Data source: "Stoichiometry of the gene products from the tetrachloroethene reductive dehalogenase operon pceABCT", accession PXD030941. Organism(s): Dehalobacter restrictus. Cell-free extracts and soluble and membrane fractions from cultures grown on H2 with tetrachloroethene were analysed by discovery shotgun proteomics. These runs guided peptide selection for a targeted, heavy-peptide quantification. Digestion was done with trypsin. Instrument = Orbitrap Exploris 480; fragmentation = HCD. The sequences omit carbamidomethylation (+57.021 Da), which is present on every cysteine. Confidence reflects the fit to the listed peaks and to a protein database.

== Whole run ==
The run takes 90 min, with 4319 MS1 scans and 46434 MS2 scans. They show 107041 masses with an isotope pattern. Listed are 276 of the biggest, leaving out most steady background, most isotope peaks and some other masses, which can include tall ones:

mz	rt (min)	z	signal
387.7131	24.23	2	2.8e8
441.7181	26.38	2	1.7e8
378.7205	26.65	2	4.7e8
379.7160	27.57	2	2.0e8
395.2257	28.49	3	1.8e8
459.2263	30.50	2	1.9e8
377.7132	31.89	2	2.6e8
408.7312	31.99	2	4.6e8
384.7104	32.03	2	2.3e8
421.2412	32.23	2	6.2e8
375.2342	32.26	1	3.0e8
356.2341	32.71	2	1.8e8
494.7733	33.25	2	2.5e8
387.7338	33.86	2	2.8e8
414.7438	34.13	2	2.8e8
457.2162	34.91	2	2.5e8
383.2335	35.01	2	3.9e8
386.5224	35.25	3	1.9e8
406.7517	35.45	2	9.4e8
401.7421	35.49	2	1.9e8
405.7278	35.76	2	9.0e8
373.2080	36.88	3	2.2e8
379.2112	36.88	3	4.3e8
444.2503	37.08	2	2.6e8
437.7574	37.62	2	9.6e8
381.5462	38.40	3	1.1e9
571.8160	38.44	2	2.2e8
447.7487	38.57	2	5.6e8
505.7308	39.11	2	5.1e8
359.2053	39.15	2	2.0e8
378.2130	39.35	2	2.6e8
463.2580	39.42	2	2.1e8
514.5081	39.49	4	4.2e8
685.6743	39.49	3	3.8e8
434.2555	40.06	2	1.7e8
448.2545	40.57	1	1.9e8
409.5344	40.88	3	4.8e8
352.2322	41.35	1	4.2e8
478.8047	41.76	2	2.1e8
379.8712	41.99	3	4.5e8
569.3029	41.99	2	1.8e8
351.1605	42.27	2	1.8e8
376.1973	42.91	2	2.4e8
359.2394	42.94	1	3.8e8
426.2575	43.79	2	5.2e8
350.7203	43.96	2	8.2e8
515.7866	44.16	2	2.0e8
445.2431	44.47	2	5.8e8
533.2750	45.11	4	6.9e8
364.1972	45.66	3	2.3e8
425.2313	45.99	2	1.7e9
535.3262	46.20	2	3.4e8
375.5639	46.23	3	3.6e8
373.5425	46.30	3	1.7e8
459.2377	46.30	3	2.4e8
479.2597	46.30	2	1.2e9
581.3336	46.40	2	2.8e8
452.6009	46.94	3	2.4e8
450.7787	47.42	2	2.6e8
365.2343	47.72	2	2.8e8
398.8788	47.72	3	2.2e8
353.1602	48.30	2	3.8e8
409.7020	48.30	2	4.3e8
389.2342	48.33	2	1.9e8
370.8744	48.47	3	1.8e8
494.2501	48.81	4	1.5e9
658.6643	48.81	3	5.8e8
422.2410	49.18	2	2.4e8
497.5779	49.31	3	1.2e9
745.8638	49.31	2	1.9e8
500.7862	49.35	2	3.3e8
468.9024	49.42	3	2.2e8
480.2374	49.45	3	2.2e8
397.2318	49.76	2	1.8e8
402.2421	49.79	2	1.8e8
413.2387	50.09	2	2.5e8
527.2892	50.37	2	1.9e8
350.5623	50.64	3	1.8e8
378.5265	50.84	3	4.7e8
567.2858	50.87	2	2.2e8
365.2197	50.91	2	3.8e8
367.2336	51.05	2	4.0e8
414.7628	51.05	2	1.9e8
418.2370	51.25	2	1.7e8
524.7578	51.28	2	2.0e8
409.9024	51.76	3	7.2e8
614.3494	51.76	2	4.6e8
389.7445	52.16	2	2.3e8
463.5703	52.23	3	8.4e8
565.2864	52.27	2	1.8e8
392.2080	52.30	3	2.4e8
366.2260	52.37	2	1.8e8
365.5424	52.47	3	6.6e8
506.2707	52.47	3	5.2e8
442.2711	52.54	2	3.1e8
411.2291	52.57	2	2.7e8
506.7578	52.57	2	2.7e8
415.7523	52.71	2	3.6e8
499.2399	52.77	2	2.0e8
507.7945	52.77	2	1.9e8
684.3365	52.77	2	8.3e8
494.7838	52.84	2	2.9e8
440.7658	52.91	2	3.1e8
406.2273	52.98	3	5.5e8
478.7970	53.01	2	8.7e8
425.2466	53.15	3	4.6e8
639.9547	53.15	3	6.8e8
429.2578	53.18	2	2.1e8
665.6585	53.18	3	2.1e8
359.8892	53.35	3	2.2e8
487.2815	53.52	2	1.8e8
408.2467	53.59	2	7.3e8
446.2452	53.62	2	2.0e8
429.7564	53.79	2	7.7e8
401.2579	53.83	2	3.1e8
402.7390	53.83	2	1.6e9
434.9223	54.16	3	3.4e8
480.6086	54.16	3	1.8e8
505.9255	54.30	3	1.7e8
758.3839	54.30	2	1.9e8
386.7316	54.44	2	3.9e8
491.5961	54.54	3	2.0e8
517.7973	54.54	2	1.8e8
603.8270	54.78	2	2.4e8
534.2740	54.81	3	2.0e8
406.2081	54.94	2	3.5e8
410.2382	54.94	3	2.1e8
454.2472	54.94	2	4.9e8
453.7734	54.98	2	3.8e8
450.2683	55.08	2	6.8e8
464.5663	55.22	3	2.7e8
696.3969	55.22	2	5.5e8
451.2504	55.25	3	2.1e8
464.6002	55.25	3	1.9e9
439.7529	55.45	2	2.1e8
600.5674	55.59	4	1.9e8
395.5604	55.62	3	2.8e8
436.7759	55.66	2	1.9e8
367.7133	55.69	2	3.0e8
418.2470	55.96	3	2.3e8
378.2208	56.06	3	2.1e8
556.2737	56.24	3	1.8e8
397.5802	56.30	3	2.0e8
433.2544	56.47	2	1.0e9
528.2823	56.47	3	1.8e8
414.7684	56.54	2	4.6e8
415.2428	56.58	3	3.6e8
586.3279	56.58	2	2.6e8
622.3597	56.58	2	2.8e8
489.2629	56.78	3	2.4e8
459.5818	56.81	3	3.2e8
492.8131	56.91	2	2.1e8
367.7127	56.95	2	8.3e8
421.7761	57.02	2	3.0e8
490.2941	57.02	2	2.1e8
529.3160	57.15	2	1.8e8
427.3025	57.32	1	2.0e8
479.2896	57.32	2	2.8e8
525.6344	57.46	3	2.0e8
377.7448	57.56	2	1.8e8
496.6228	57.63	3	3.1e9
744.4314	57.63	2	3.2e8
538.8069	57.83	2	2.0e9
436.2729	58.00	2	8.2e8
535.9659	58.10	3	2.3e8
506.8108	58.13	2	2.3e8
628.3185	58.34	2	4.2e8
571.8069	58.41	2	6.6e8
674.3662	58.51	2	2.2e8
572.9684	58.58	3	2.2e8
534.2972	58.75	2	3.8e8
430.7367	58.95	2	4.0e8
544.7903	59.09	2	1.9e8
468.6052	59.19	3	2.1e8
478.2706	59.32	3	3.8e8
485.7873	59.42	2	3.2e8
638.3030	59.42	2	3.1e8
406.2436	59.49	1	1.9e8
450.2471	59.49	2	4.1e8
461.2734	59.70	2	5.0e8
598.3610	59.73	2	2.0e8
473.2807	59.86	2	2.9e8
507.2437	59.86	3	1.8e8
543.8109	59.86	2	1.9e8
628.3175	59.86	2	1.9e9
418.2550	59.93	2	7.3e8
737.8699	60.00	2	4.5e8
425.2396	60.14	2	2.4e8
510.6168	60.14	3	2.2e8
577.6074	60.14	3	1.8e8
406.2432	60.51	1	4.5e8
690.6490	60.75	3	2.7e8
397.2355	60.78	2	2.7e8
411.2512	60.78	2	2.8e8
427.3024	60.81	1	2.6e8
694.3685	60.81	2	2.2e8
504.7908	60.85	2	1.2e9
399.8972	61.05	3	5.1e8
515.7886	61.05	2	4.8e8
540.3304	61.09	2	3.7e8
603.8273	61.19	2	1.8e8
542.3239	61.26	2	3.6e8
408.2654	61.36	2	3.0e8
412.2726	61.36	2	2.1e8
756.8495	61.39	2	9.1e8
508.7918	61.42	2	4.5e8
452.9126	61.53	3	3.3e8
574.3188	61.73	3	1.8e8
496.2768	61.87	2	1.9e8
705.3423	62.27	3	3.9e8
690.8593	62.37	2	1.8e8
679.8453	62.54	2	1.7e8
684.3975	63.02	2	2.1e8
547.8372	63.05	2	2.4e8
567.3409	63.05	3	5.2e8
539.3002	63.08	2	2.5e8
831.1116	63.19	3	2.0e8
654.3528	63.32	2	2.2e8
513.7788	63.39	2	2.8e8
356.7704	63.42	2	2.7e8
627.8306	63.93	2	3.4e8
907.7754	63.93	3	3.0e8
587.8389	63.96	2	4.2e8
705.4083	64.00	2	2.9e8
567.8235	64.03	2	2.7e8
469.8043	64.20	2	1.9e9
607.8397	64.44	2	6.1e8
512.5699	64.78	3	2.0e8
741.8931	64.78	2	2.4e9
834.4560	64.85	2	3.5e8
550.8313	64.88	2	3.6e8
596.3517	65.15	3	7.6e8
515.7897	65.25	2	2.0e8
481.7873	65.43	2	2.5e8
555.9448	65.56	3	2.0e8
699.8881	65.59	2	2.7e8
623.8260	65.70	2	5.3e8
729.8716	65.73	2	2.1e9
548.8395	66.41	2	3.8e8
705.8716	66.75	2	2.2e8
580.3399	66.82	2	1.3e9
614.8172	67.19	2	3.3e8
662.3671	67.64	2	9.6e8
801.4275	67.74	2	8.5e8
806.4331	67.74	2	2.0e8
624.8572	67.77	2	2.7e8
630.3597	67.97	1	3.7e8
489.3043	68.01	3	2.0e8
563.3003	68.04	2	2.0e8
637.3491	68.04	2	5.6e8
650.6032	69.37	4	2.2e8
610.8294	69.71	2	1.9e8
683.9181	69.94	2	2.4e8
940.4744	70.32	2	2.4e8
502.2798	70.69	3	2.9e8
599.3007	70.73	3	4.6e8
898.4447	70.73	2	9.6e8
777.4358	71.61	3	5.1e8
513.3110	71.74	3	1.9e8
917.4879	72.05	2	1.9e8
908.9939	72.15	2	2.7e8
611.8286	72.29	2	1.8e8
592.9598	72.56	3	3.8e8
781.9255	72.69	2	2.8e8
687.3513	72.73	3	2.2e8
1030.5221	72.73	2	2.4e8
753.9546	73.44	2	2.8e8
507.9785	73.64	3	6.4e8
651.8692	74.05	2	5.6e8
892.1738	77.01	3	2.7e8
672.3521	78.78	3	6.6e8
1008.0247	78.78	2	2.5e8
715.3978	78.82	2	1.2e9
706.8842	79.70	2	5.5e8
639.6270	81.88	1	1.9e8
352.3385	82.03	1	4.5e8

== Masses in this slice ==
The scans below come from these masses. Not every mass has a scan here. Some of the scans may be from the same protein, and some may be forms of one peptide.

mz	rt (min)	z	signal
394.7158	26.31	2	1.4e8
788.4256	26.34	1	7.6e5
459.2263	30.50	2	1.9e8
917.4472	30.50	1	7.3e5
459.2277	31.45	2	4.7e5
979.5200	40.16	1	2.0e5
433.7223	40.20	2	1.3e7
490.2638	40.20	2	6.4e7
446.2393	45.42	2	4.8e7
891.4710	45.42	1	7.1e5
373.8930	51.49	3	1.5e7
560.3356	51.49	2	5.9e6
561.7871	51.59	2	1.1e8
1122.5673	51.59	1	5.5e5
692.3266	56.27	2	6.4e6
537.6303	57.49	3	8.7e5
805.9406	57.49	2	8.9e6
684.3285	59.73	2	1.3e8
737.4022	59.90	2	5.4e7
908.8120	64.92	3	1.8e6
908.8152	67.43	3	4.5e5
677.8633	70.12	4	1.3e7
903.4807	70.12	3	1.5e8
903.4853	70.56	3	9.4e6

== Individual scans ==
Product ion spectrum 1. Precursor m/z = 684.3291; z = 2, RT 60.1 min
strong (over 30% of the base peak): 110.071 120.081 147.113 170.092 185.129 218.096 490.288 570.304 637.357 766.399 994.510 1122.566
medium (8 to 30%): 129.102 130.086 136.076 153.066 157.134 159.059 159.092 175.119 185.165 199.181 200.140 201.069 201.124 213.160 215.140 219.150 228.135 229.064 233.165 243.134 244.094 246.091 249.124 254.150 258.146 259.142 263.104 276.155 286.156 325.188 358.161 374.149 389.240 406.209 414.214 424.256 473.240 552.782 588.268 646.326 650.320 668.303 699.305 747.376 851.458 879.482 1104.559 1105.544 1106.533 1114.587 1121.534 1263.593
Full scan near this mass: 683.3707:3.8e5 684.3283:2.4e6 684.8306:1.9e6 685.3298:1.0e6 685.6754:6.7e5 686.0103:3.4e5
Interpreted peaks: 147.113 y1 +K; 276.155 y2 +E; 389.240 y3 +I; 490.288 y4 +T; 637.357 y5 +F; 766.399 y6 +E; 879.482 y7 +I; 994.510 y8 +D; 1122.566 y9 +Q; 246.091 b2 +NM; 374.149 b3 +Q; 129.102 y1-H2O; 130.086 y1-NH3; 258.146 y2-H2O; 1104.559 y9-H2O; 1105.544 y9-NH3; 552.782 y9-H2O^2; 229.064 b2-NH3; 218.096 a2; 358.161 DIE internal; 120.081 imm(F)
Assignment: NMQDIEFTIEK (confidence 99%)

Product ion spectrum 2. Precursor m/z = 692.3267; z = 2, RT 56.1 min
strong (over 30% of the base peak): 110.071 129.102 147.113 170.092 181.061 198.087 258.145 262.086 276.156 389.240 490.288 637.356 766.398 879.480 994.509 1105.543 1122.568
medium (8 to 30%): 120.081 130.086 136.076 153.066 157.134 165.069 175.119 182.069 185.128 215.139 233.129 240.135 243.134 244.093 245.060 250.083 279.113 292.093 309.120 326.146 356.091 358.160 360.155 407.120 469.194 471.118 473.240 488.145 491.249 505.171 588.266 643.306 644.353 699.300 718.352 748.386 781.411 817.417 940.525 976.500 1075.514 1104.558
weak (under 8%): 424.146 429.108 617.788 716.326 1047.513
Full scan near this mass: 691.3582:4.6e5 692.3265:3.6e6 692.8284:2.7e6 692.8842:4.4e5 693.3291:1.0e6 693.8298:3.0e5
Relative to scan 1, this peptide measures about 16.00 Da heavier. The peaks in common include that scan's y2, y3, y4, y5, y6, y7, y8 and y9. Shifted by that mass: that scan's b2 to 262.086.
Interpreted peaks: 147.113 y1 +K; 276.156 y2 +E; 389.240 y3 +I; 490.288 y4 +T; 637.356 y5 +F; 766.398 y6 +E; 879.480 y7 +I; 994.509 y8 +D; 1122.568 y9 +Q; 262.086 b2 +NM(+15.99); 505.171 b4 +QD; 129.102 y1-H2O; 130.086 y1-NH3; 258.145 y2-H2O; 748.386 y6-H2O; 976.500 y8-H2O; 1104.558 y9-H2O; 1105.543 y9-NH3; 198.087 b2-CH4SO; 245.060 b2-NH3; 326.146 b3-CH4SO; 488.145 b4-NH3; 215.139 TI internal; 243.134 IE internal; 244.093 QD internal; 358.160 DIE internal; 491.249 IEFT internal; 120.081 imm(F)
Assignment: NM(+15.99)QDIEFTIEK (confidence 99%)

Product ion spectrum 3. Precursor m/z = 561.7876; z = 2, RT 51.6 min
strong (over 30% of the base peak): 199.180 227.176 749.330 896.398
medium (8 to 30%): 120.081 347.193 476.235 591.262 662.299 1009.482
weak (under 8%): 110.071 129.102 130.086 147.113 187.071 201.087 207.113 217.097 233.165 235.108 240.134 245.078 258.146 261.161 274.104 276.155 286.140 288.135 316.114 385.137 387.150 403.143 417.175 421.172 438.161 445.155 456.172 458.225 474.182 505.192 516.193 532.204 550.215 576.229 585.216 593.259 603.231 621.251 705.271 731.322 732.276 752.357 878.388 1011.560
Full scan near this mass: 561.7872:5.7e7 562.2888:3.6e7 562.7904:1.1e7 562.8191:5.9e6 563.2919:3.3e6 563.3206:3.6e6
Interpreted peaks: 147.113 y1 +K; 276.155 y2 +E; 347.193 y3 +A; 476.235 y4 +E; 591.262 y5 +D; 662.299 y6 +A; 749.330 y7 +S; 896.398 y8 +F; 1009.482 y9 +I; 227.176 b2 +II; 129.102 y1-H2O; 130.086 y1-NH3; 258.146 y2-H2O; 458.225 y4-H2O; 731.322 y7-H2O; 878.388 y8-H2O; 199.180 a2; 187.071 AD internal; 201.087 EA internal; 207.113 FS-CO internal; 217.097 FS-H2O internal; 233.165 IF-CO internal; 235.108 FS internal; 245.078 DE internal; 261.161 IF internal; 274.104 SAD internal; 316.114 ADE internal; 387.150 ADEA internal; 403.143 SADE internal; 421.172 FSAD internal; 445.155 DEAE internal; 120.081 imm(F)
Assignment: IIFSADEAEK (confidence 99%)

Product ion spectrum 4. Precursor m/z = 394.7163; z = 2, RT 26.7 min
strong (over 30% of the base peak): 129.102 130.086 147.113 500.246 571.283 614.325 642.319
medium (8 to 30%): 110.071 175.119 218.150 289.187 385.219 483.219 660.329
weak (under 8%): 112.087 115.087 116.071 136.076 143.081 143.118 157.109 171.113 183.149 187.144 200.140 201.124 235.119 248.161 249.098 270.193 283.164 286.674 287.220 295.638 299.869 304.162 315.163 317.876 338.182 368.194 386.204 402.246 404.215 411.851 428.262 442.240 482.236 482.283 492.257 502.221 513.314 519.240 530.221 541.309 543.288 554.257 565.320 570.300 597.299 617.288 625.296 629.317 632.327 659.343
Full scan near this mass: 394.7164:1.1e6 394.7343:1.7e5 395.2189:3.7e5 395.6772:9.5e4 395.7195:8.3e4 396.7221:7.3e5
Interpreted peaks: 147.113 y1 +K; 218.150 y2 +A; 289.187 y3 +A; 404.215 y4 +D; 519.240 y5 +D; 632.327 y6 +I; 270.193 b2 +RI; 385.219 b3 +D; 500.246 b4 +D; 571.283 b5 +A; 642.319 b6 +A; 129.102 y1-H2O; 130.086 y1-NH3; 200.140 y2-H2O; 201.124 y2-NH3; 368.194 b3-NH3; 482.236 b4-H2O; 483.219 b4-NH3; 554.257 b5-NH3; 625.296 b6-NH3; 543.288 a5; 614.325 a6; 386.204 precursor-NH3^2; 115.087 AA-CO internal; 143.081 AA internal; 112.087 imm(R-NH3)
Assignment: RIDDAAK (confidence 99%)

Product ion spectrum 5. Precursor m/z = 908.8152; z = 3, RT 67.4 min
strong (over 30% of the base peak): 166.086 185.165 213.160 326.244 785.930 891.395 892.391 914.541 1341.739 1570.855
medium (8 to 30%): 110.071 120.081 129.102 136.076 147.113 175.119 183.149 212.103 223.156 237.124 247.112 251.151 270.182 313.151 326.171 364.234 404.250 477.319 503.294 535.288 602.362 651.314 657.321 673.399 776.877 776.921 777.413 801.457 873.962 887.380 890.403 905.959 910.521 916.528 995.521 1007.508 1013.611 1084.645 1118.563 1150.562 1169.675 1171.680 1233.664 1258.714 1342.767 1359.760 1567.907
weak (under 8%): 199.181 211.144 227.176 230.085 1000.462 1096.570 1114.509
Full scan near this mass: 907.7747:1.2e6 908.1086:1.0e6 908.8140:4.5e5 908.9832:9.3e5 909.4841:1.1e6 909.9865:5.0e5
Interpreted peaks: 175.119 y1 +R; 916.528 y9; 1233.664 y12 +GM(+15.99)L; 905.959 y17^2; 1150.562 y22^2; 213.160 b2 +VI; 326.244 b3 +L; 873.962 y17-CH4SO^2; 1118.563 y22-CH4SO^2; 185.165 a2; 110.071 imm(H)
Assignment: VILVGTETTPDDIHGM(+15.99)LAAQGILTSR (confidence 90%)

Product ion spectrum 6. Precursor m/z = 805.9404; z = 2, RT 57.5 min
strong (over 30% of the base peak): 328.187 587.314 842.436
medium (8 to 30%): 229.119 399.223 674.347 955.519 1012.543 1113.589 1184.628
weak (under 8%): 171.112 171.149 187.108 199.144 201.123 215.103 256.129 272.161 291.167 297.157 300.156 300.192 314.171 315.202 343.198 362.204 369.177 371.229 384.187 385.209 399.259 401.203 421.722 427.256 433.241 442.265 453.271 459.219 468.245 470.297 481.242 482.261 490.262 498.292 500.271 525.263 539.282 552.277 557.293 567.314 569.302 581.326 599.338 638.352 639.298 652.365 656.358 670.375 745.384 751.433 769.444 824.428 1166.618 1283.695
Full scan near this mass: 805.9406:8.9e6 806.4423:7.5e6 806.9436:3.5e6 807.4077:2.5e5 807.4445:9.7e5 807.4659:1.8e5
Interpreted peaks: 291.167 y3 +SGK; 362.204 y4 +A; 433.241 y5 +A; 490.262 y6 +G; 587.314 y7 +P; 674.347 y8 +S; 745.384 y9 +A; 842.436 y10 +P; 421.722 y10^2; 955.519 y11 +L; 1012.543 y12 +G; 1113.589 y13 +T; 557.293 y13^2; 1184.628 y14 +A; 1283.695 y15 +V; 229.119 b2 +LD; 328.187 b3 +V; 427.256 b4 +V; 498.292 b5 +A; 599.338 b6 +T; 656.358 b7 +G; 769.444 b8 +L; 187.108 y2-NH3; 569.302 y7-H2O; 824.428 y10-H2O; 1166.618 y14-H2O; 581.326 b6-H2O; 638.352 b7-H2O; 751.433 b8-H2O; 201.123 a2; 300.192 a3; 399.259 a4; 470.297 a5; 171.112 VA internal; 171.149 VV-CO internal; 199.144 VV internal; 215.103 DV internal; 256.129 PAS internal; 272.161 VAT internal; 297.157 PGAA internal; 314.171 DVV internal; 343.198 ATGL internal; 371.229 VVAT internal; 384.187 PGAAS internal; 385.209 DVVA internal; 481.242 PASPGA internal
Assignment: LDVVATGLPASPGAASGK (confidence 99%)

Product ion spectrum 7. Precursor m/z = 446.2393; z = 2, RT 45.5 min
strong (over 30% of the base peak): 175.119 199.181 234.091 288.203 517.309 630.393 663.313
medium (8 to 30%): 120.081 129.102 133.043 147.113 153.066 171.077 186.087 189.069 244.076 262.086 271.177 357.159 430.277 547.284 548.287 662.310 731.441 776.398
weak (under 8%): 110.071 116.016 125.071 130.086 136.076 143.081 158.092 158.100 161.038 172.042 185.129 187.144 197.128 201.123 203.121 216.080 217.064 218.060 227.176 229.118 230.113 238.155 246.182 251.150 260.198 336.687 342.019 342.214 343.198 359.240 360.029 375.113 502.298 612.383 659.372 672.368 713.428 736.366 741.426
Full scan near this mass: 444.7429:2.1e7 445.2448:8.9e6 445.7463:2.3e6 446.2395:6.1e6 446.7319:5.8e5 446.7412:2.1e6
Interpreted peaks: 175.119 y1 +R; 288.203 y2 +I; 359.240 y3 +A; 430.277 y4 +A; 517.309 y5 +S; 630.393 y6 +I; 731.441 y7 +T; 262.086 b2 +CT; 158.092 y1-NH3; 271.177 y2-NH3; 342.214 y3-NH3; 612.383 y6-H2O; 713.428 y7-H2O; 244.076 b2-H2O; 357.159 b3-H2O; 133.043 a1; 234.091 a2; 143.081 AA internal; 185.129 AI internal; 201.123 IS internal; 230.113 SAA internal; 343.198 ISAA internal
Assignment: CTISAAIR (confidence 99%)

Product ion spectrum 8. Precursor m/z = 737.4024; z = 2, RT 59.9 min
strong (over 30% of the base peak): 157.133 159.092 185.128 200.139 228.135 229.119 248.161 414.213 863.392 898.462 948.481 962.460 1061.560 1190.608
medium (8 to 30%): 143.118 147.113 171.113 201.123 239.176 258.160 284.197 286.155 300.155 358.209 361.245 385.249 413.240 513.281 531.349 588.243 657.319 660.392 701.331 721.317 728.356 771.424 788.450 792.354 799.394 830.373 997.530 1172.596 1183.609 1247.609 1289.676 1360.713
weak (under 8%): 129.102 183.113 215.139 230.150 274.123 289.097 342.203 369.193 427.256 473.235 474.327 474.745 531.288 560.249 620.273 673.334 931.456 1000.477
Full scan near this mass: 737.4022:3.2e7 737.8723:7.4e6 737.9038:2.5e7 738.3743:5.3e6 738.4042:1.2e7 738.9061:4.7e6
Interpreted peaks: 147.113 y1 +K; 248.161 y2 +T; 361.245 y3 +I; 474.327 y4 +L; 531.349 y5 +G; 660.392 y6 +E; 788.450 y7 +Q; 948.481 y8 +C; 474.745 y8^2; 1061.560 y9 +L; 531.288 y9^2; 1190.608 y10 +E; 1289.676 y11 +V; 1360.713 y12 +A; 185.128 b2 +IA; 284.197 b3 +V; 413.240 b4 +E; 1000.477 b9; 129.102 y1-H2O; 230.150 y2-H2O; 771.424 y7-NH3; 931.456 y8-NH3; 1172.596 y10-H2O; 157.133 a2; 143.118 AV-CO internal; 171.113 AV internal; 201.123 VE-CO internal; 215.139 IT internal; 229.119 VE internal; 274.123 LC internal; 289.097 CQ internal; 300.155 AVE internal; 342.203 VEL internal
Assignment: IAVELCQEGLITK (confidence 99%)

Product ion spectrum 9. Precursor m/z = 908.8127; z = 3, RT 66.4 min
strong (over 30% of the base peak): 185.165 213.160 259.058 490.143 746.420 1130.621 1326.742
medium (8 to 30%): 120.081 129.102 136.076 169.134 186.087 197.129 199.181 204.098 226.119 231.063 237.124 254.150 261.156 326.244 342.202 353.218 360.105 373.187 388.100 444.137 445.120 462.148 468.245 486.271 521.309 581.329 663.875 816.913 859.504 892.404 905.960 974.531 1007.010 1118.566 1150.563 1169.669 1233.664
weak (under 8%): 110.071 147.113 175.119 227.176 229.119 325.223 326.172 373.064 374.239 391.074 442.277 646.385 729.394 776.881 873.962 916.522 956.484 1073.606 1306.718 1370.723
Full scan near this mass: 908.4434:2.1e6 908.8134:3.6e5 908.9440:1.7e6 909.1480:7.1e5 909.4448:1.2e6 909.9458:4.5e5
The same precursor as scan 5. Recurring here: that scan's b2, b3, y1, y9, y12, y17^2 and y22^2.
Interpreted peaks: 175.119 y1 +R; 646.385 y6; 916.522 y9 +AAQ; 1233.664 y12 +GM(+15.99)L; 1370.723 y13 +H; 905.960 y17^2; 956.484 y18^2 +T; 1007.010 y19^2 +T; 1150.563 y22^2 +GTE; 213.160 b2 +VI; 326.244 b3 +L; 1169.669 y12-CH4SO; 1306.718 y13-CH4SO; 873.962 y17-CH4SO^2; 1118.566 y22-CH4SO^2; 185.165 a2; 110.071 imm(H)
Assignment: VILVGTETTPDDIHGM(+15.99)LAAQGILTSR (confidence 90%)

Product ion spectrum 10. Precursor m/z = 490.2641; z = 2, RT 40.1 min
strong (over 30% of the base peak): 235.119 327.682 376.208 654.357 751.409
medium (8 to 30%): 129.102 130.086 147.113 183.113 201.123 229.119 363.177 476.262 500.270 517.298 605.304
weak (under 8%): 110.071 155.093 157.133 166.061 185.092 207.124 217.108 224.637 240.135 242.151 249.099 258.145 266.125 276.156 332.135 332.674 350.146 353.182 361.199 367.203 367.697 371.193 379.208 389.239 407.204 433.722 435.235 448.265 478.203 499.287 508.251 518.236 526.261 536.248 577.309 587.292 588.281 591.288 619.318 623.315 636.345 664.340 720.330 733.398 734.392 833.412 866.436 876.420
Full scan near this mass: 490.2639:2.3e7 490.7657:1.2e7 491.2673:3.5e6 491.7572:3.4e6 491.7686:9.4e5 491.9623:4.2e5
Interpreted peaks: 147.113 y1 +K; 276.156 y2 +E; 389.239 y3 +L; 517.298 y4 +Q; 654.357 y5 +H; 327.682 y5^2; 751.409 y6 +P; 376.208 y6^2; 866.436 y7 +D; 433.722 y7^2; 229.119 b2 +ID; 591.288 b5 +PHQ; 833.412 b7 +LE; 129.102 y1-H2O; 130.086 y1-NH3; 258.145 y2-H2O; 499.287 y4-H2O; 500.270 y4-NH3; 636.345 y5-H2O; 733.398 y6-H2O; 367.203 y6-H2O^2; 367.697 y6-NH3^2; 201.123 a2; 207.124 PH-CO internal; 235.119 PH internal; 242.151 QL internal; 266.125 HQ internal; 350.146 DPH internal; 353.182 QLE-H2O internal; 363.177 PHQ internal; 371.193 QLE internal; 379.208 HQL internal; 476.262 PHQL internal; 478.203 DPHQ internal; 508.251 HQLE internal; 605.304 PHQLE internal; 110.071 imm(H)
Assignment: IDPHQLEK (confidence 99%)

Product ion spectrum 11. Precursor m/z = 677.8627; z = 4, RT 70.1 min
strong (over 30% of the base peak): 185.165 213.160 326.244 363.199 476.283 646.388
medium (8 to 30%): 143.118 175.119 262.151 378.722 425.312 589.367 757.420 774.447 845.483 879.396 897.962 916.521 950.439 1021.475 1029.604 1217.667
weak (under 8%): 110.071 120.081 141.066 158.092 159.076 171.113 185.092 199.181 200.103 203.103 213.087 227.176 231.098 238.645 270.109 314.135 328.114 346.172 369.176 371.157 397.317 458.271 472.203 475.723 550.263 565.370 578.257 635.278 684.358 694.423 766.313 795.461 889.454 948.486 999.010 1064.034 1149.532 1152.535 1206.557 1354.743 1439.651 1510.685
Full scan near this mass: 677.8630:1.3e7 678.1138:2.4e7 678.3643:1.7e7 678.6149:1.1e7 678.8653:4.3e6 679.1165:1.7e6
Compared with scan 9, this peptide measures about 15.99 Da lighter. Recurring here: that scan's b2, b3, y1, y6 and y9. Moved by the same mass, divided by the ion's charge: that scan's y12 to 1217.667, y17^2 to 897.962, y18^2 to 948.486, y19^2 to 999.010.
Interpreted peaks: 175.119 y1 +R; 262.151 y2 +S; 363.199 y3 +T; 476.283 y4 +L; 238.645 y4^2; 589.367 y5 +I; 646.388 y6 +G; 774.447 y7 +Q; 845.483 y8 +A; 916.521 y9 +A; 1029.604 y10 +L; 1217.667 y12 +GM; 897.962 y17^2; 948.486 y18^2 +T; 999.010 y19^2 +T; 213.160 b2 +VI; 326.244 b3 +L; 425.312 b4 +V; 158.092 y1-NH3; 346.172 y3-NH3; 458.271 y4-H2O; 757.420 y7-NH3; 378.722 y7-H2O^2; 889.454 y17-NH3^2; 565.370 b6-H2O; 795.461 b8-H2O; 185.165 a2; 397.317 a4; 141.066 GT-H2O internal; 143.118 GI-CO internal; 159.076 GT internal; 171.113 GI internal; 185.092 PD-CO internal; 199.181 IL-CO internal; 200.103 AQ internal; 203.103 TT internal; 213.087 PD internal; 227.176 IL internal; 231.098 TE internal; 314.135 TPD internal; 328.114 PDD internal; 578.257 PDDIH internal; 635.278 PDDIHG internal; 110.071 imm(H)
Assignment: VILVGTETTPDDIHGMLAAQGILTSR (confidence 99%)

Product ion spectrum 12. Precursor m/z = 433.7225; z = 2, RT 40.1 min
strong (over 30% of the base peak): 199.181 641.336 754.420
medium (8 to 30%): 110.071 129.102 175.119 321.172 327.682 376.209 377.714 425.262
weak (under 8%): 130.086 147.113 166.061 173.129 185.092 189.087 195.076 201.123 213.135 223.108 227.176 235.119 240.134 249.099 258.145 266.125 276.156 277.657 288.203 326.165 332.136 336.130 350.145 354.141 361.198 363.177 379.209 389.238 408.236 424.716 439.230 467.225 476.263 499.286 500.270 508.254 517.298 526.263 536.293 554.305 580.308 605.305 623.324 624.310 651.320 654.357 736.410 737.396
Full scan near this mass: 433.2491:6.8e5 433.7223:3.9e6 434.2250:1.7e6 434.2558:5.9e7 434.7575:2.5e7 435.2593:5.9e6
Relative to scan 10, this peptide measures about 113.08 Da lighter. The two peak together, so the shorter may have broken off the longer in the ion source. Recurring here: that scan's y1, y2, y3, y4, y5, y5^2 and y6^2.
Interpreted peaks: 147.113 y1 +K; 276.156 y2 +E; 389.238 y3 +L; 517.298 y4 +Q; 654.357 y5 +H; 327.682 y5^2; 376.209 y6^2 +P; 350.145 b3 +DPH; 129.102 y1-H2O; 130.086 y1-NH3; 258.145 y2-H2O; 499.286 y4-H2O; 500.270 y4-NH3; 195.076 b2-H2O; 332.136 b3-H2O; 185.092 a2; 424.716 precursor-H2O^2; 110.071 imm(H)
Assignment: DPHQLEK (confidence 99%)

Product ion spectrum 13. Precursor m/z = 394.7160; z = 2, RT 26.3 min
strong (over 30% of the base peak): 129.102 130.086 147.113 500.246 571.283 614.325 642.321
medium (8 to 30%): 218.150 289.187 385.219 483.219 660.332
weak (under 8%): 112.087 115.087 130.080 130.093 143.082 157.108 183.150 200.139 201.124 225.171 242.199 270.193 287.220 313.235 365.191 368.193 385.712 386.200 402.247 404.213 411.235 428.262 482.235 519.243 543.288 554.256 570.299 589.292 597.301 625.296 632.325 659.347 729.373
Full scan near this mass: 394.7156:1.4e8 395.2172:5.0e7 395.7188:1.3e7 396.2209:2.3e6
The same precursor as scan 4 and at about the same time. Recurring here: that scan's b5, b6, y1, y2, y3, y4, y5 and y6.
Interpreted peaks: 147.113 y1 +K; 218.150 y2 +A; 289.187 y3 +A; 404.213 y4 +D; 519.243 y5 +D; 632.325 y6 +I; 270.193 b2 +RI; 385.219 b3 +D; 500.246 b4 +D; 571.283 b5 +A; 642.321 b6 +A; 129.102 y1-H2O; 130.086 y1-NH3; 200.139 y2-H2O; 201.124 y2-NH3; 368.193 b3-NH3; 482.235 b4-H2O; 483.219 b4-NH3; 554.256 b5-NH3; 625.296 b6-NH3; 242.199 a2; 543.288 a5; 614.325 a6; 385.712 precursor-H2O^2; 386.200 precursor-NH3^2; 115.087 AA-CO internal; 143.082 AA internal; 112.087 imm(R-NH3)
Assignment: RIDDAAK (confidence 99%)

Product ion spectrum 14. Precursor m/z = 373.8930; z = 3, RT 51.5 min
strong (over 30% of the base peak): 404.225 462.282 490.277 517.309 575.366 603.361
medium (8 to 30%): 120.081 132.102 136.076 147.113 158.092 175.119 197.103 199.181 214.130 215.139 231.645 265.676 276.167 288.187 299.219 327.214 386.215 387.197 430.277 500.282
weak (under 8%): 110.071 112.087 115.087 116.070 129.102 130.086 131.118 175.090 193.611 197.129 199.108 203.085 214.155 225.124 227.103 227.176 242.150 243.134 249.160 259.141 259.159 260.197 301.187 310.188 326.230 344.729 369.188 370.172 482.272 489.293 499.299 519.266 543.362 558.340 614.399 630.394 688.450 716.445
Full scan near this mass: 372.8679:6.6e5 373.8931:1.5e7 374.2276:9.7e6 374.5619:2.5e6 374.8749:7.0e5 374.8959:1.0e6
Interpreted peaks: 175.119 y1 +R; 276.167 y2 +T; 404.225 y3 +Q; 517.309 y4 +L; 259.159 y4^2; 630.394 y5 +I; 214.130 b2 +GR; 327.214 b3 +L; 490.277 b4 +Y; 603.361 b5 +I; 716.445 b6 +L; 158.092 y1-NH3; 259.141 y2-NH3; 386.215 y3-H2O; 387.197 y3-NH3; 193.611 y3-H2O^2; 499.299 y4-H2O; 500.282 y4-NH3; 197.103 b2-NH3; 310.188 b3-NH3; 299.219 a3; 462.282 a4; 575.366 a5; 688.450 a6; 199.181 IL-CO internal; 214.155 LQ-CO internal; 227.176 IL internal; 242.150 LQ internal; 112.087 imm(R-NH3); 136.076 imm(Y)
Assignment: GRLYILQTR (confidence 99%)

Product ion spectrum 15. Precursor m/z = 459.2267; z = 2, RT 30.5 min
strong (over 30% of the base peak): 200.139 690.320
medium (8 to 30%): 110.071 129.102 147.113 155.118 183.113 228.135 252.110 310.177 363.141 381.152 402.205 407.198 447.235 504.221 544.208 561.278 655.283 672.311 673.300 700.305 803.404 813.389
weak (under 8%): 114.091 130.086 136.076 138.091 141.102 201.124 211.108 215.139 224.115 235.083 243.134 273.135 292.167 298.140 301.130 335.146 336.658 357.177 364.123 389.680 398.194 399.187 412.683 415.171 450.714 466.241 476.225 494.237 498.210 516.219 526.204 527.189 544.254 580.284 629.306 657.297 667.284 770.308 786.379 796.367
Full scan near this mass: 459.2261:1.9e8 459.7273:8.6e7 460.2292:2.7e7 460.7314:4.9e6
Interpreted peaks: 147.113 y1 +K; 310.177 y2 +Y; 447.235 y3 +H; 561.278 y4 +N; 690.320 y5 +E; 803.404 y6 +L; 402.205 y6^2; 228.135 b2 +NL; 357.177 b3 +E; 129.102 y1-H2O; 130.086 y1-NH3; 292.167 y2-H2O; 544.254 y4-NH3; 672.311 y5-H2O; 673.300 y5-NH3; 336.658 y5-H2O^2; 786.379 y6-NH3; 211.108 b2-NH3; 200.139 a2; 450.714 precursor-NH3^2; 215.139 LE-CO internal; 224.115 NH-CO internal; 243.134 LE internal; 252.110 NH internal; 273.135 HY-CO internal; 301.130 HY internal; 363.141 ENH-H2O internal; 381.152 ENH internal; 415.171 NHY internal; 494.237 LENH internal; 110.071 imm(H); 136.076 imm(Y)
Assignment: NLENHYK (confidence 99%)

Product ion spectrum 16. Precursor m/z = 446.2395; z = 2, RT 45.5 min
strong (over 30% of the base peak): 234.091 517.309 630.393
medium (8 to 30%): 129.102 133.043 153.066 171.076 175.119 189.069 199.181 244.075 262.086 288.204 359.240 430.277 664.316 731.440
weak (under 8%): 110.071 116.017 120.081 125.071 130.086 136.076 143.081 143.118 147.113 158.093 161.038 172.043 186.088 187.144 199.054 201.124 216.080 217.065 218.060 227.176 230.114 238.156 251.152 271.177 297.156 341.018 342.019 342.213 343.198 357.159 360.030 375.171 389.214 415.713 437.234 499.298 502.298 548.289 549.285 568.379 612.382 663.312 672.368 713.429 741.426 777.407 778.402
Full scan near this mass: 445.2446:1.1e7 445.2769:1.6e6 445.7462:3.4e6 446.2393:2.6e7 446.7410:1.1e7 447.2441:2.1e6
The same precursor as scan 7 and at about the same time. Shared peaks include scan 7's b2, y1, y2, y3, y4, y5, y6 and y7.
Interpreted peaks: 175.119 y1 +R; 288.204 y2 +I; 359.240 y3 +A; 430.277 y4 +A; 517.309 y5 +S; 630.393 y6 +I; 731.440 y7 +T; 262.086 b2 +CT; 375.171 b3 +I; 158.093 y1-NH3; 271.177 y2-NH3; 342.213 y3-NH3; 499.298 y5-H2O; 612.382 y6-H2O; 713.429 y7-H2O; 244.075 b2-H2O; 357.159 b3-H2O; 133.043 a1; 234.091 a2; 437.234 precursor-H2O^2; 143.081 AA internal; 201.124 IS internal; 230.114 SAA internal; 343.198 ISAA internal
Assignment: CTISAAIR (confidence 99%)

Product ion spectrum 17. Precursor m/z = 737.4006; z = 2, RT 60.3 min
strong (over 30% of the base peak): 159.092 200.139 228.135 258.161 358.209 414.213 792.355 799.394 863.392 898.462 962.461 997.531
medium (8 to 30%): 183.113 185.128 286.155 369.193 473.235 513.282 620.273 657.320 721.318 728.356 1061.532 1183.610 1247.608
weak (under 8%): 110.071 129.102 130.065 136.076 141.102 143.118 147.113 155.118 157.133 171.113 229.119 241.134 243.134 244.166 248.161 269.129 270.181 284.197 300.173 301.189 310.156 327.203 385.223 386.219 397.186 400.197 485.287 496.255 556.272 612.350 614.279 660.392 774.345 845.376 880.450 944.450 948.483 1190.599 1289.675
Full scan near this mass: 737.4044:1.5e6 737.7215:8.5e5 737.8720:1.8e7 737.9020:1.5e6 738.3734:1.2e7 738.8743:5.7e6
The same precursor as scan 8 and at about the same time. Shared peaks include that scan's b2, b3, y1, y2, y6, y8, y10 and y11.
Interpreted peaks: 147.113 y1 +K; 248.161 y2 +T; 660.392 y6; 948.483 y8 +CQ; 1190.599 y10 +EL; 1289.675 y11 +V; 185.128 b2 +IA; 284.197 b3 +V; 129.102 y1-H2O; 386.219 y7-NH3^2; 157.133 a2
Assignment: IAVELCQEGLITK (confidence 90%)

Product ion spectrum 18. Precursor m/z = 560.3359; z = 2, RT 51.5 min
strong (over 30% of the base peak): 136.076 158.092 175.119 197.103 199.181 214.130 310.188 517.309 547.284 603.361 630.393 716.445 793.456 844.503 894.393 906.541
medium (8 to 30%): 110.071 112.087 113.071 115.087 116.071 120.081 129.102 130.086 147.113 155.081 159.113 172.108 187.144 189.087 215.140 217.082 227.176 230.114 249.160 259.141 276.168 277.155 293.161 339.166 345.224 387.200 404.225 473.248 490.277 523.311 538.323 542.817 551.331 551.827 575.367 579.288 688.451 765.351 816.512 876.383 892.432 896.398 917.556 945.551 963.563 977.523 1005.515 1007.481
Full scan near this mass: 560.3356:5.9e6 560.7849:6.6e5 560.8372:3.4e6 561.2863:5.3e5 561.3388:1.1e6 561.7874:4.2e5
Same neutral mass as scan 14, at another charge and at about the same time. Recurring here: scan 14's b4, b5, b6, y1, y2, y3, y4 and y5.
Interpreted peaks: 175.119 y1 +R; 276.168 y2 +T; 404.225 y3 +Q; 517.309 y4 +L; 630.393 y5 +I; 793.456 y6 +Y; 906.541 y7 +L; 214.130 b2 +GR; 490.277 b4 +LY; 603.361 b5 +I; 716.445 b6 +L; 844.503 b7 +Q; 945.551 b8 +T; 158.092 y1-NH3; 259.141 y2-NH3; 387.200 y3-NH3; 523.311 y8-NH3^2; 197.103 b2-NH3; 310.188 b3-NH3; 473.248 b4-NH3; 575.367 a5; 688.451 a6; 816.512 a7; 917.556 a8; 551.331 precursor-H2O^2; 551.827 precursor-NH3^2; 199.181 IL-CO internal; 227.176 IL internal; 230.114 QT internal; 249.160 LY-CO internal; 277.155 LY internal; 112.087 imm(R-NH3); 136.076 imm(Y)
Assignment: GRLYILQTR (confidence 99%)

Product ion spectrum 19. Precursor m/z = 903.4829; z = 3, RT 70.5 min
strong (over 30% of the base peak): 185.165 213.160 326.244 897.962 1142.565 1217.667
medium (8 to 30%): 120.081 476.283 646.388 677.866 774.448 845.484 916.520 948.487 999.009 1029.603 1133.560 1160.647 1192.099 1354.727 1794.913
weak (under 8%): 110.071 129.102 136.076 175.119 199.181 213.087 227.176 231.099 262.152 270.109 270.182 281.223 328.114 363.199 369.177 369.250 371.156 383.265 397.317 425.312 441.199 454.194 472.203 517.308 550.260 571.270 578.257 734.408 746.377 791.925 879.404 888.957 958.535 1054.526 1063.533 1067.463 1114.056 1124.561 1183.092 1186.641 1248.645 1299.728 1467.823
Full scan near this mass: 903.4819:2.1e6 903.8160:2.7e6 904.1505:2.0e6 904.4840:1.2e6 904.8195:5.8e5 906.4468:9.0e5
Same neutral mass as scan 11, at another charge and at about the same time. Shared peaks include scan 11's y7, y8, y9, y10, y12, y17^2, y18^2 and y19^2.
Interpreted peaks: 175.119 y1 +R; 262.152 y2 +S; 363.199 y3 +T; 476.283 y4 +L; 646.388 y6 +GI; 774.448 y7 +Q; 845.484 y8 +A; 916.520 y9 +A; 1029.603 y10 +L; 1160.647 y11 +M; 1217.667 y12 +G; 677.866 y13^2 +H; 1467.823 y14 +I; 734.408 y14^2; 791.925 y15^2 +D; 1794.913 y17 +PD; 897.962 y17^2; 948.487 y18^2 +T; 999.009 y19^2 +T; 1063.533 y20^2 +E; 1114.056 y21^2 +T; 1142.565 y22^2 +G; 1192.099 y23^2 +V; 1248.645 y24^2 +L; 213.160 b2 +VI; 326.244 b3 +L; 425.312 b4 +V; 888.957 y17-H2O^2; 1054.526 y20-H2O^2; 1133.560 y22-H2O^2; 1183.092 y23-H2O^2; 185.165 a2; 397.317 a4; 1354.727 precursor^2; 199.181 IL-CO internal; 213.087 PD internal; 227.176 IL internal; 231.099 TE internal; 270.182 LVG internal; 328.114 PDD internal; 383.265 ILVG internal; 441.199 PDDI internal; 578.257 PDDIH internal; 110.071 imm(H)
Assignment: VILVGTETTPDDIHGMLAAQGILTSR (confidence 99%)

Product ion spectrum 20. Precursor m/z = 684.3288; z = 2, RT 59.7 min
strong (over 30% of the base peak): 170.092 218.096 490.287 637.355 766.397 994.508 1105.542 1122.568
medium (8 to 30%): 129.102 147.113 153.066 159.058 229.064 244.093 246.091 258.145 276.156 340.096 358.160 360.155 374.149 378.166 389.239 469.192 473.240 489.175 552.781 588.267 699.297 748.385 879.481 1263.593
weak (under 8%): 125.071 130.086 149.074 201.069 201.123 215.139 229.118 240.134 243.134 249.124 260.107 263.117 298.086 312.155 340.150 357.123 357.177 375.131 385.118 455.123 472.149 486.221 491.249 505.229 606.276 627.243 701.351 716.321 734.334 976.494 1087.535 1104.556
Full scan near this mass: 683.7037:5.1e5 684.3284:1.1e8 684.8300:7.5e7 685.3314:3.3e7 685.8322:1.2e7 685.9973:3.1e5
The same precursor as scan 1 and at about the same time. Shared peaks include scan 1's y2, y3, y4, y5, y6, y7, y8 and y9.
Interpreted peaks: 147.113 y1 +K; 276.156 y2 +E; 389.239 y3 +I; 490.287 y4 +T; 637.355 y5 +F; 766.397 y6 +E; 879.481 y7 +I; 994.508 y8 +D; 1122.568 y9 +Q; 246.091 b2 +NM; 374.149 b3 +Q; 489.175 b4 +D; 129.102 y1-H2O; 130.086 y1-NH3; 258.145 y2-H2O; 748.385 y6-H2O; 976.494 y8-H2O; 1104.556 y9-H2O; 1105.542 y9-NH3; 552.781 y9-H2O^2; 229.064 b2-NH3; 357.123 b3-NH3; 472.149 b4-NH3; 218.096 a2; 201.123 DI-CO internal; 215.139 TI internal; 229.118 DI internal; 243.134 IE internal; 244.093 QD internal; 249.124 FT internal; 260.107 MQ internal; 340.150 DIE-H2O internal; 357.177 QDI internal; 358.160 DIE internal; 360.155 EFT-H2O internal; 375.131 MQD internal; 378.166 EFT internal; 486.221 QDIE internal; 491.249 IEFT internal; 505.229 DIEF internal
Assignment: NMQDIEFTIEK (confidence 99%)

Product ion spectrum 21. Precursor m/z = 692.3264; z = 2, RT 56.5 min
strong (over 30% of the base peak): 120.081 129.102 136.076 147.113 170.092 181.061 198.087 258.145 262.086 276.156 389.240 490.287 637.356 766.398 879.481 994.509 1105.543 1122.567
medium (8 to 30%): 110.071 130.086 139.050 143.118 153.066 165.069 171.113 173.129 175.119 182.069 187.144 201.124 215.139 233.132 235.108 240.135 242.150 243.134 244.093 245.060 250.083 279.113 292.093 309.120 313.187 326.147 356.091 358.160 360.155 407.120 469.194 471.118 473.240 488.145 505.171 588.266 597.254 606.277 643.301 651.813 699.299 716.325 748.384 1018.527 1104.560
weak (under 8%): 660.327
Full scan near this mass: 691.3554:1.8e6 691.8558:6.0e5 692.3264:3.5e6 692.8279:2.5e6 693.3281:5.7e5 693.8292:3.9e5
Same precursor as scan 2 and at about the same time. Recurring here: that scan's y2, y3, y4, y5, y6, y7, y8 and y9.
Interpreted peaks: 147.113 y1 +K; 276.156 y2 +E; 389.240 y3 +I; 490.287 y4 +T; 637.356 y5 +F; 766.398 y6 +E; 879.481 y7 +I; 994.509 y8 +D; 1122.567 y9 +Q; 262.086 b2 +NM(+15.99); 505.171 b4 +QD; 129.102 y1-H2O; 130.086 y1-NH3; 258.145 y2-H2O; 748.384 y6-H2O; 1104.560 y9-H2O; 1105.543 y9-NH3; 198.087 b2-CH4SO; 245.060 b2-NH3; 326.147 b3-CH4SO; 488.145 b4-NH3; 660.327 precursor-CH4SO^2; 187.144 TI-CO internal; 215.139 TI internal; 243.134 IE internal; 244.093 QD internal; 358.160 DIE internal; 120.081 imm(F)
Assignment: NM(+15.99)QDIEFTIEK (confidence 99%)

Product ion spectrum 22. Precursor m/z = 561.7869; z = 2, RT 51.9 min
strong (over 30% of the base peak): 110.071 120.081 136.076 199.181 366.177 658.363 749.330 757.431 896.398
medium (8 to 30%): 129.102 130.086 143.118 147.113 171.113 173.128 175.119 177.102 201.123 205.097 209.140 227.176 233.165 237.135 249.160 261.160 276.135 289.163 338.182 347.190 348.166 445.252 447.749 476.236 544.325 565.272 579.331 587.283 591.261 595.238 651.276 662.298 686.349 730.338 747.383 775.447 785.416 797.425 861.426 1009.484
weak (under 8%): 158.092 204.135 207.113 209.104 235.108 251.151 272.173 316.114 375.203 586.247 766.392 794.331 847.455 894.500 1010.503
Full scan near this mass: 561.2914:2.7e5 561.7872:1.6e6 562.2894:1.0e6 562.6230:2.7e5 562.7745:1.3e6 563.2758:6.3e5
Same precursor as scan 3 and at about the same time. Shared peaks include that scan's y1, y3, y4, y5, y6, y7, y8 and y9.
Interpreted peaks: 147.113 y1 +K; 347.190 y3 +AE; 476.236 y4 +E; 591.261 y5 +D; 662.298 y6 +A; 749.330 y7 +S; 896.398 y8 +F; 1009.484 y9 +I; 227.176 b2 +II; 129.102 y1-H2O; 130.086 y1-NH3; 199.181 a2; 316.114 ADE internal; 120.081 imm(F)
Assignment: IIFSADEAEK (confidence 99%)

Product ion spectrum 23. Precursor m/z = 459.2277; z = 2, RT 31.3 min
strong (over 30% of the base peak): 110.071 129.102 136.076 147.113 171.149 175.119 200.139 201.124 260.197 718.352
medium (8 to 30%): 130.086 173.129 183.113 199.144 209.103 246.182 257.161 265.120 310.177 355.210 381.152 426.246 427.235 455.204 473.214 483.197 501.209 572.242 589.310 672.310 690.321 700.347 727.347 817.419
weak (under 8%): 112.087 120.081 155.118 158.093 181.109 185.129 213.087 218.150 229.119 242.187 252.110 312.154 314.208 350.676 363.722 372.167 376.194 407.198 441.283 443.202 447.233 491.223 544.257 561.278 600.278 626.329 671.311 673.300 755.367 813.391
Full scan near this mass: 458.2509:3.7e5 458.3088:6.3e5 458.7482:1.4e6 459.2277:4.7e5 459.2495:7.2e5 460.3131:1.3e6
The same precursor as scan 15. The peaks in common include scan 15's y1, y2, y3, y4 and y5.
Interpreted peaks: 147.113 y1 +K; 310.177 y2 +Y; 447.233 y3 +H; 561.278 y4 +N; 690.321 y5 +E; 129.102 y1-H2O; 130.086 y1-NH3; 544.257 y4-NH3; 672.310 y5-H2O; 673.300 y5-NH3; 200.139 a2; 381.152 ENH internal; 110.071 imm(H); 136.076 imm(Y)
Assignment: NLENHYK (confidence 99%)

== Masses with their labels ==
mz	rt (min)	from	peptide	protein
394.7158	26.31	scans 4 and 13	RIDDAAK	Pyruvate, phosphate dikinase (A0A857DGC1)
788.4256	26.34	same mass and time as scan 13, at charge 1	RIDDAAK	Pyruvate, phosphate dikinase (A0A857DGC1)
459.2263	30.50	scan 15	NLENHYK	Pyruvate, phosphate dikinase (A0A857DGC1)
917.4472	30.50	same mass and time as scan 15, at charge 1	NLENHYK	Pyruvate, phosphate dikinase (A0A857DGC1)
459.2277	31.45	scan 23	NLENHYK	Pyruvate, phosphate dikinase (A0A857DGC1)
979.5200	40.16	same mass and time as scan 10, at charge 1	IDPHQLEK	Pyruvate, phosphate dikinase (A0A857DGC1)
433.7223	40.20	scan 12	DPHQLEK	Pyruvate, phosphate dikinase (A0A857DGC1)
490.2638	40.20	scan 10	IDPHQLEK	Pyruvate, phosphate dikinase (A0A857DGC1)
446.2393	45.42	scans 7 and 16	CTISAAIR	Pyruvate, phosphate dikinase (A0A857DGC1)
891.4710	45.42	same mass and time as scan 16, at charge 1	CTISAAIR	Pyruvate, phosphate dikinase (A0A857DGC1)
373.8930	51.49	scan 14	GRLYILQTR	Pyruvate, phosphate dikinase (A0A857DGC1)
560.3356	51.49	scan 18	GRLYILQTR	Pyruvate, phosphate dikinase (A0A857DGC1)
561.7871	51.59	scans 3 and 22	IIFSADEAEK	Pyruvate, phosphate dikinase (A0A857DGC1)
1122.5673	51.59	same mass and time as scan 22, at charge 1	IIFSADEAEK	Pyruvate, phosphate dikinase (A0A857DGC1)
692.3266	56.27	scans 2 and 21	NM(+15.99)QDIEFTIEK	Pyruvate, phosphate dikinase (A0A857DGC1)
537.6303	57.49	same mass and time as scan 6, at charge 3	LDVVATGLPASPGAASGK	Pyruvate, phosphate dikinase (A0A857DGC1)
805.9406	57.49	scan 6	LDVVATGLPASPGAASGK	Pyruvate, phosphate dikinase (A0A857DGC1)
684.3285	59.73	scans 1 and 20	NMQDIEFTIEK	Pyruvate, phosphate dikinase (A0A857DGC1)
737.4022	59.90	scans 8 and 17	IAVELCQEGLITK	Pyruvate, phosphate dikinase (A0A857DGC1)
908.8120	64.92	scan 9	VILVGTETTPDDIHGM(+15.99)LAAQGILTSR	Pyruvate, phosphate dikinase (A0A857DGC1)
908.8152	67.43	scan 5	VILVGTETTPDDIHGM(+15.99)LAAQGILTSR	Pyruvate, phosphate dikinase (A0A857DGC1)
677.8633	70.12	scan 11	VILVGTETTPDDIHGMLAAQGILTSR	Pyruvate, phosphate dikinase (A0A857DGC1)
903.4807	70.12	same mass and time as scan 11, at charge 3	VILVGTETTPDDIHGMLAAQGILTSR	Pyruvate, phosphate dikinase (A0A857DGC1)
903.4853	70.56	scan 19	VILVGTETTPDDIHGMLAAQGILTSR	Pyruvate, phosphate dikinase (A0A857DGC1)

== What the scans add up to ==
- Scans 1, 2, 3, 4, 5, 6, 7, 8, 9, 10, 11, 12, 13, 14, 15, 16, 17, 18, 19, 20, 21, 22 and 23: 11 peptides of Pyruvate, phosphate dikinase (GQ588_03370, A0A857DGC1). These scans cover residues 312-338, 342-362, 369-376, 381-415 and 423-448 of its 887 residues.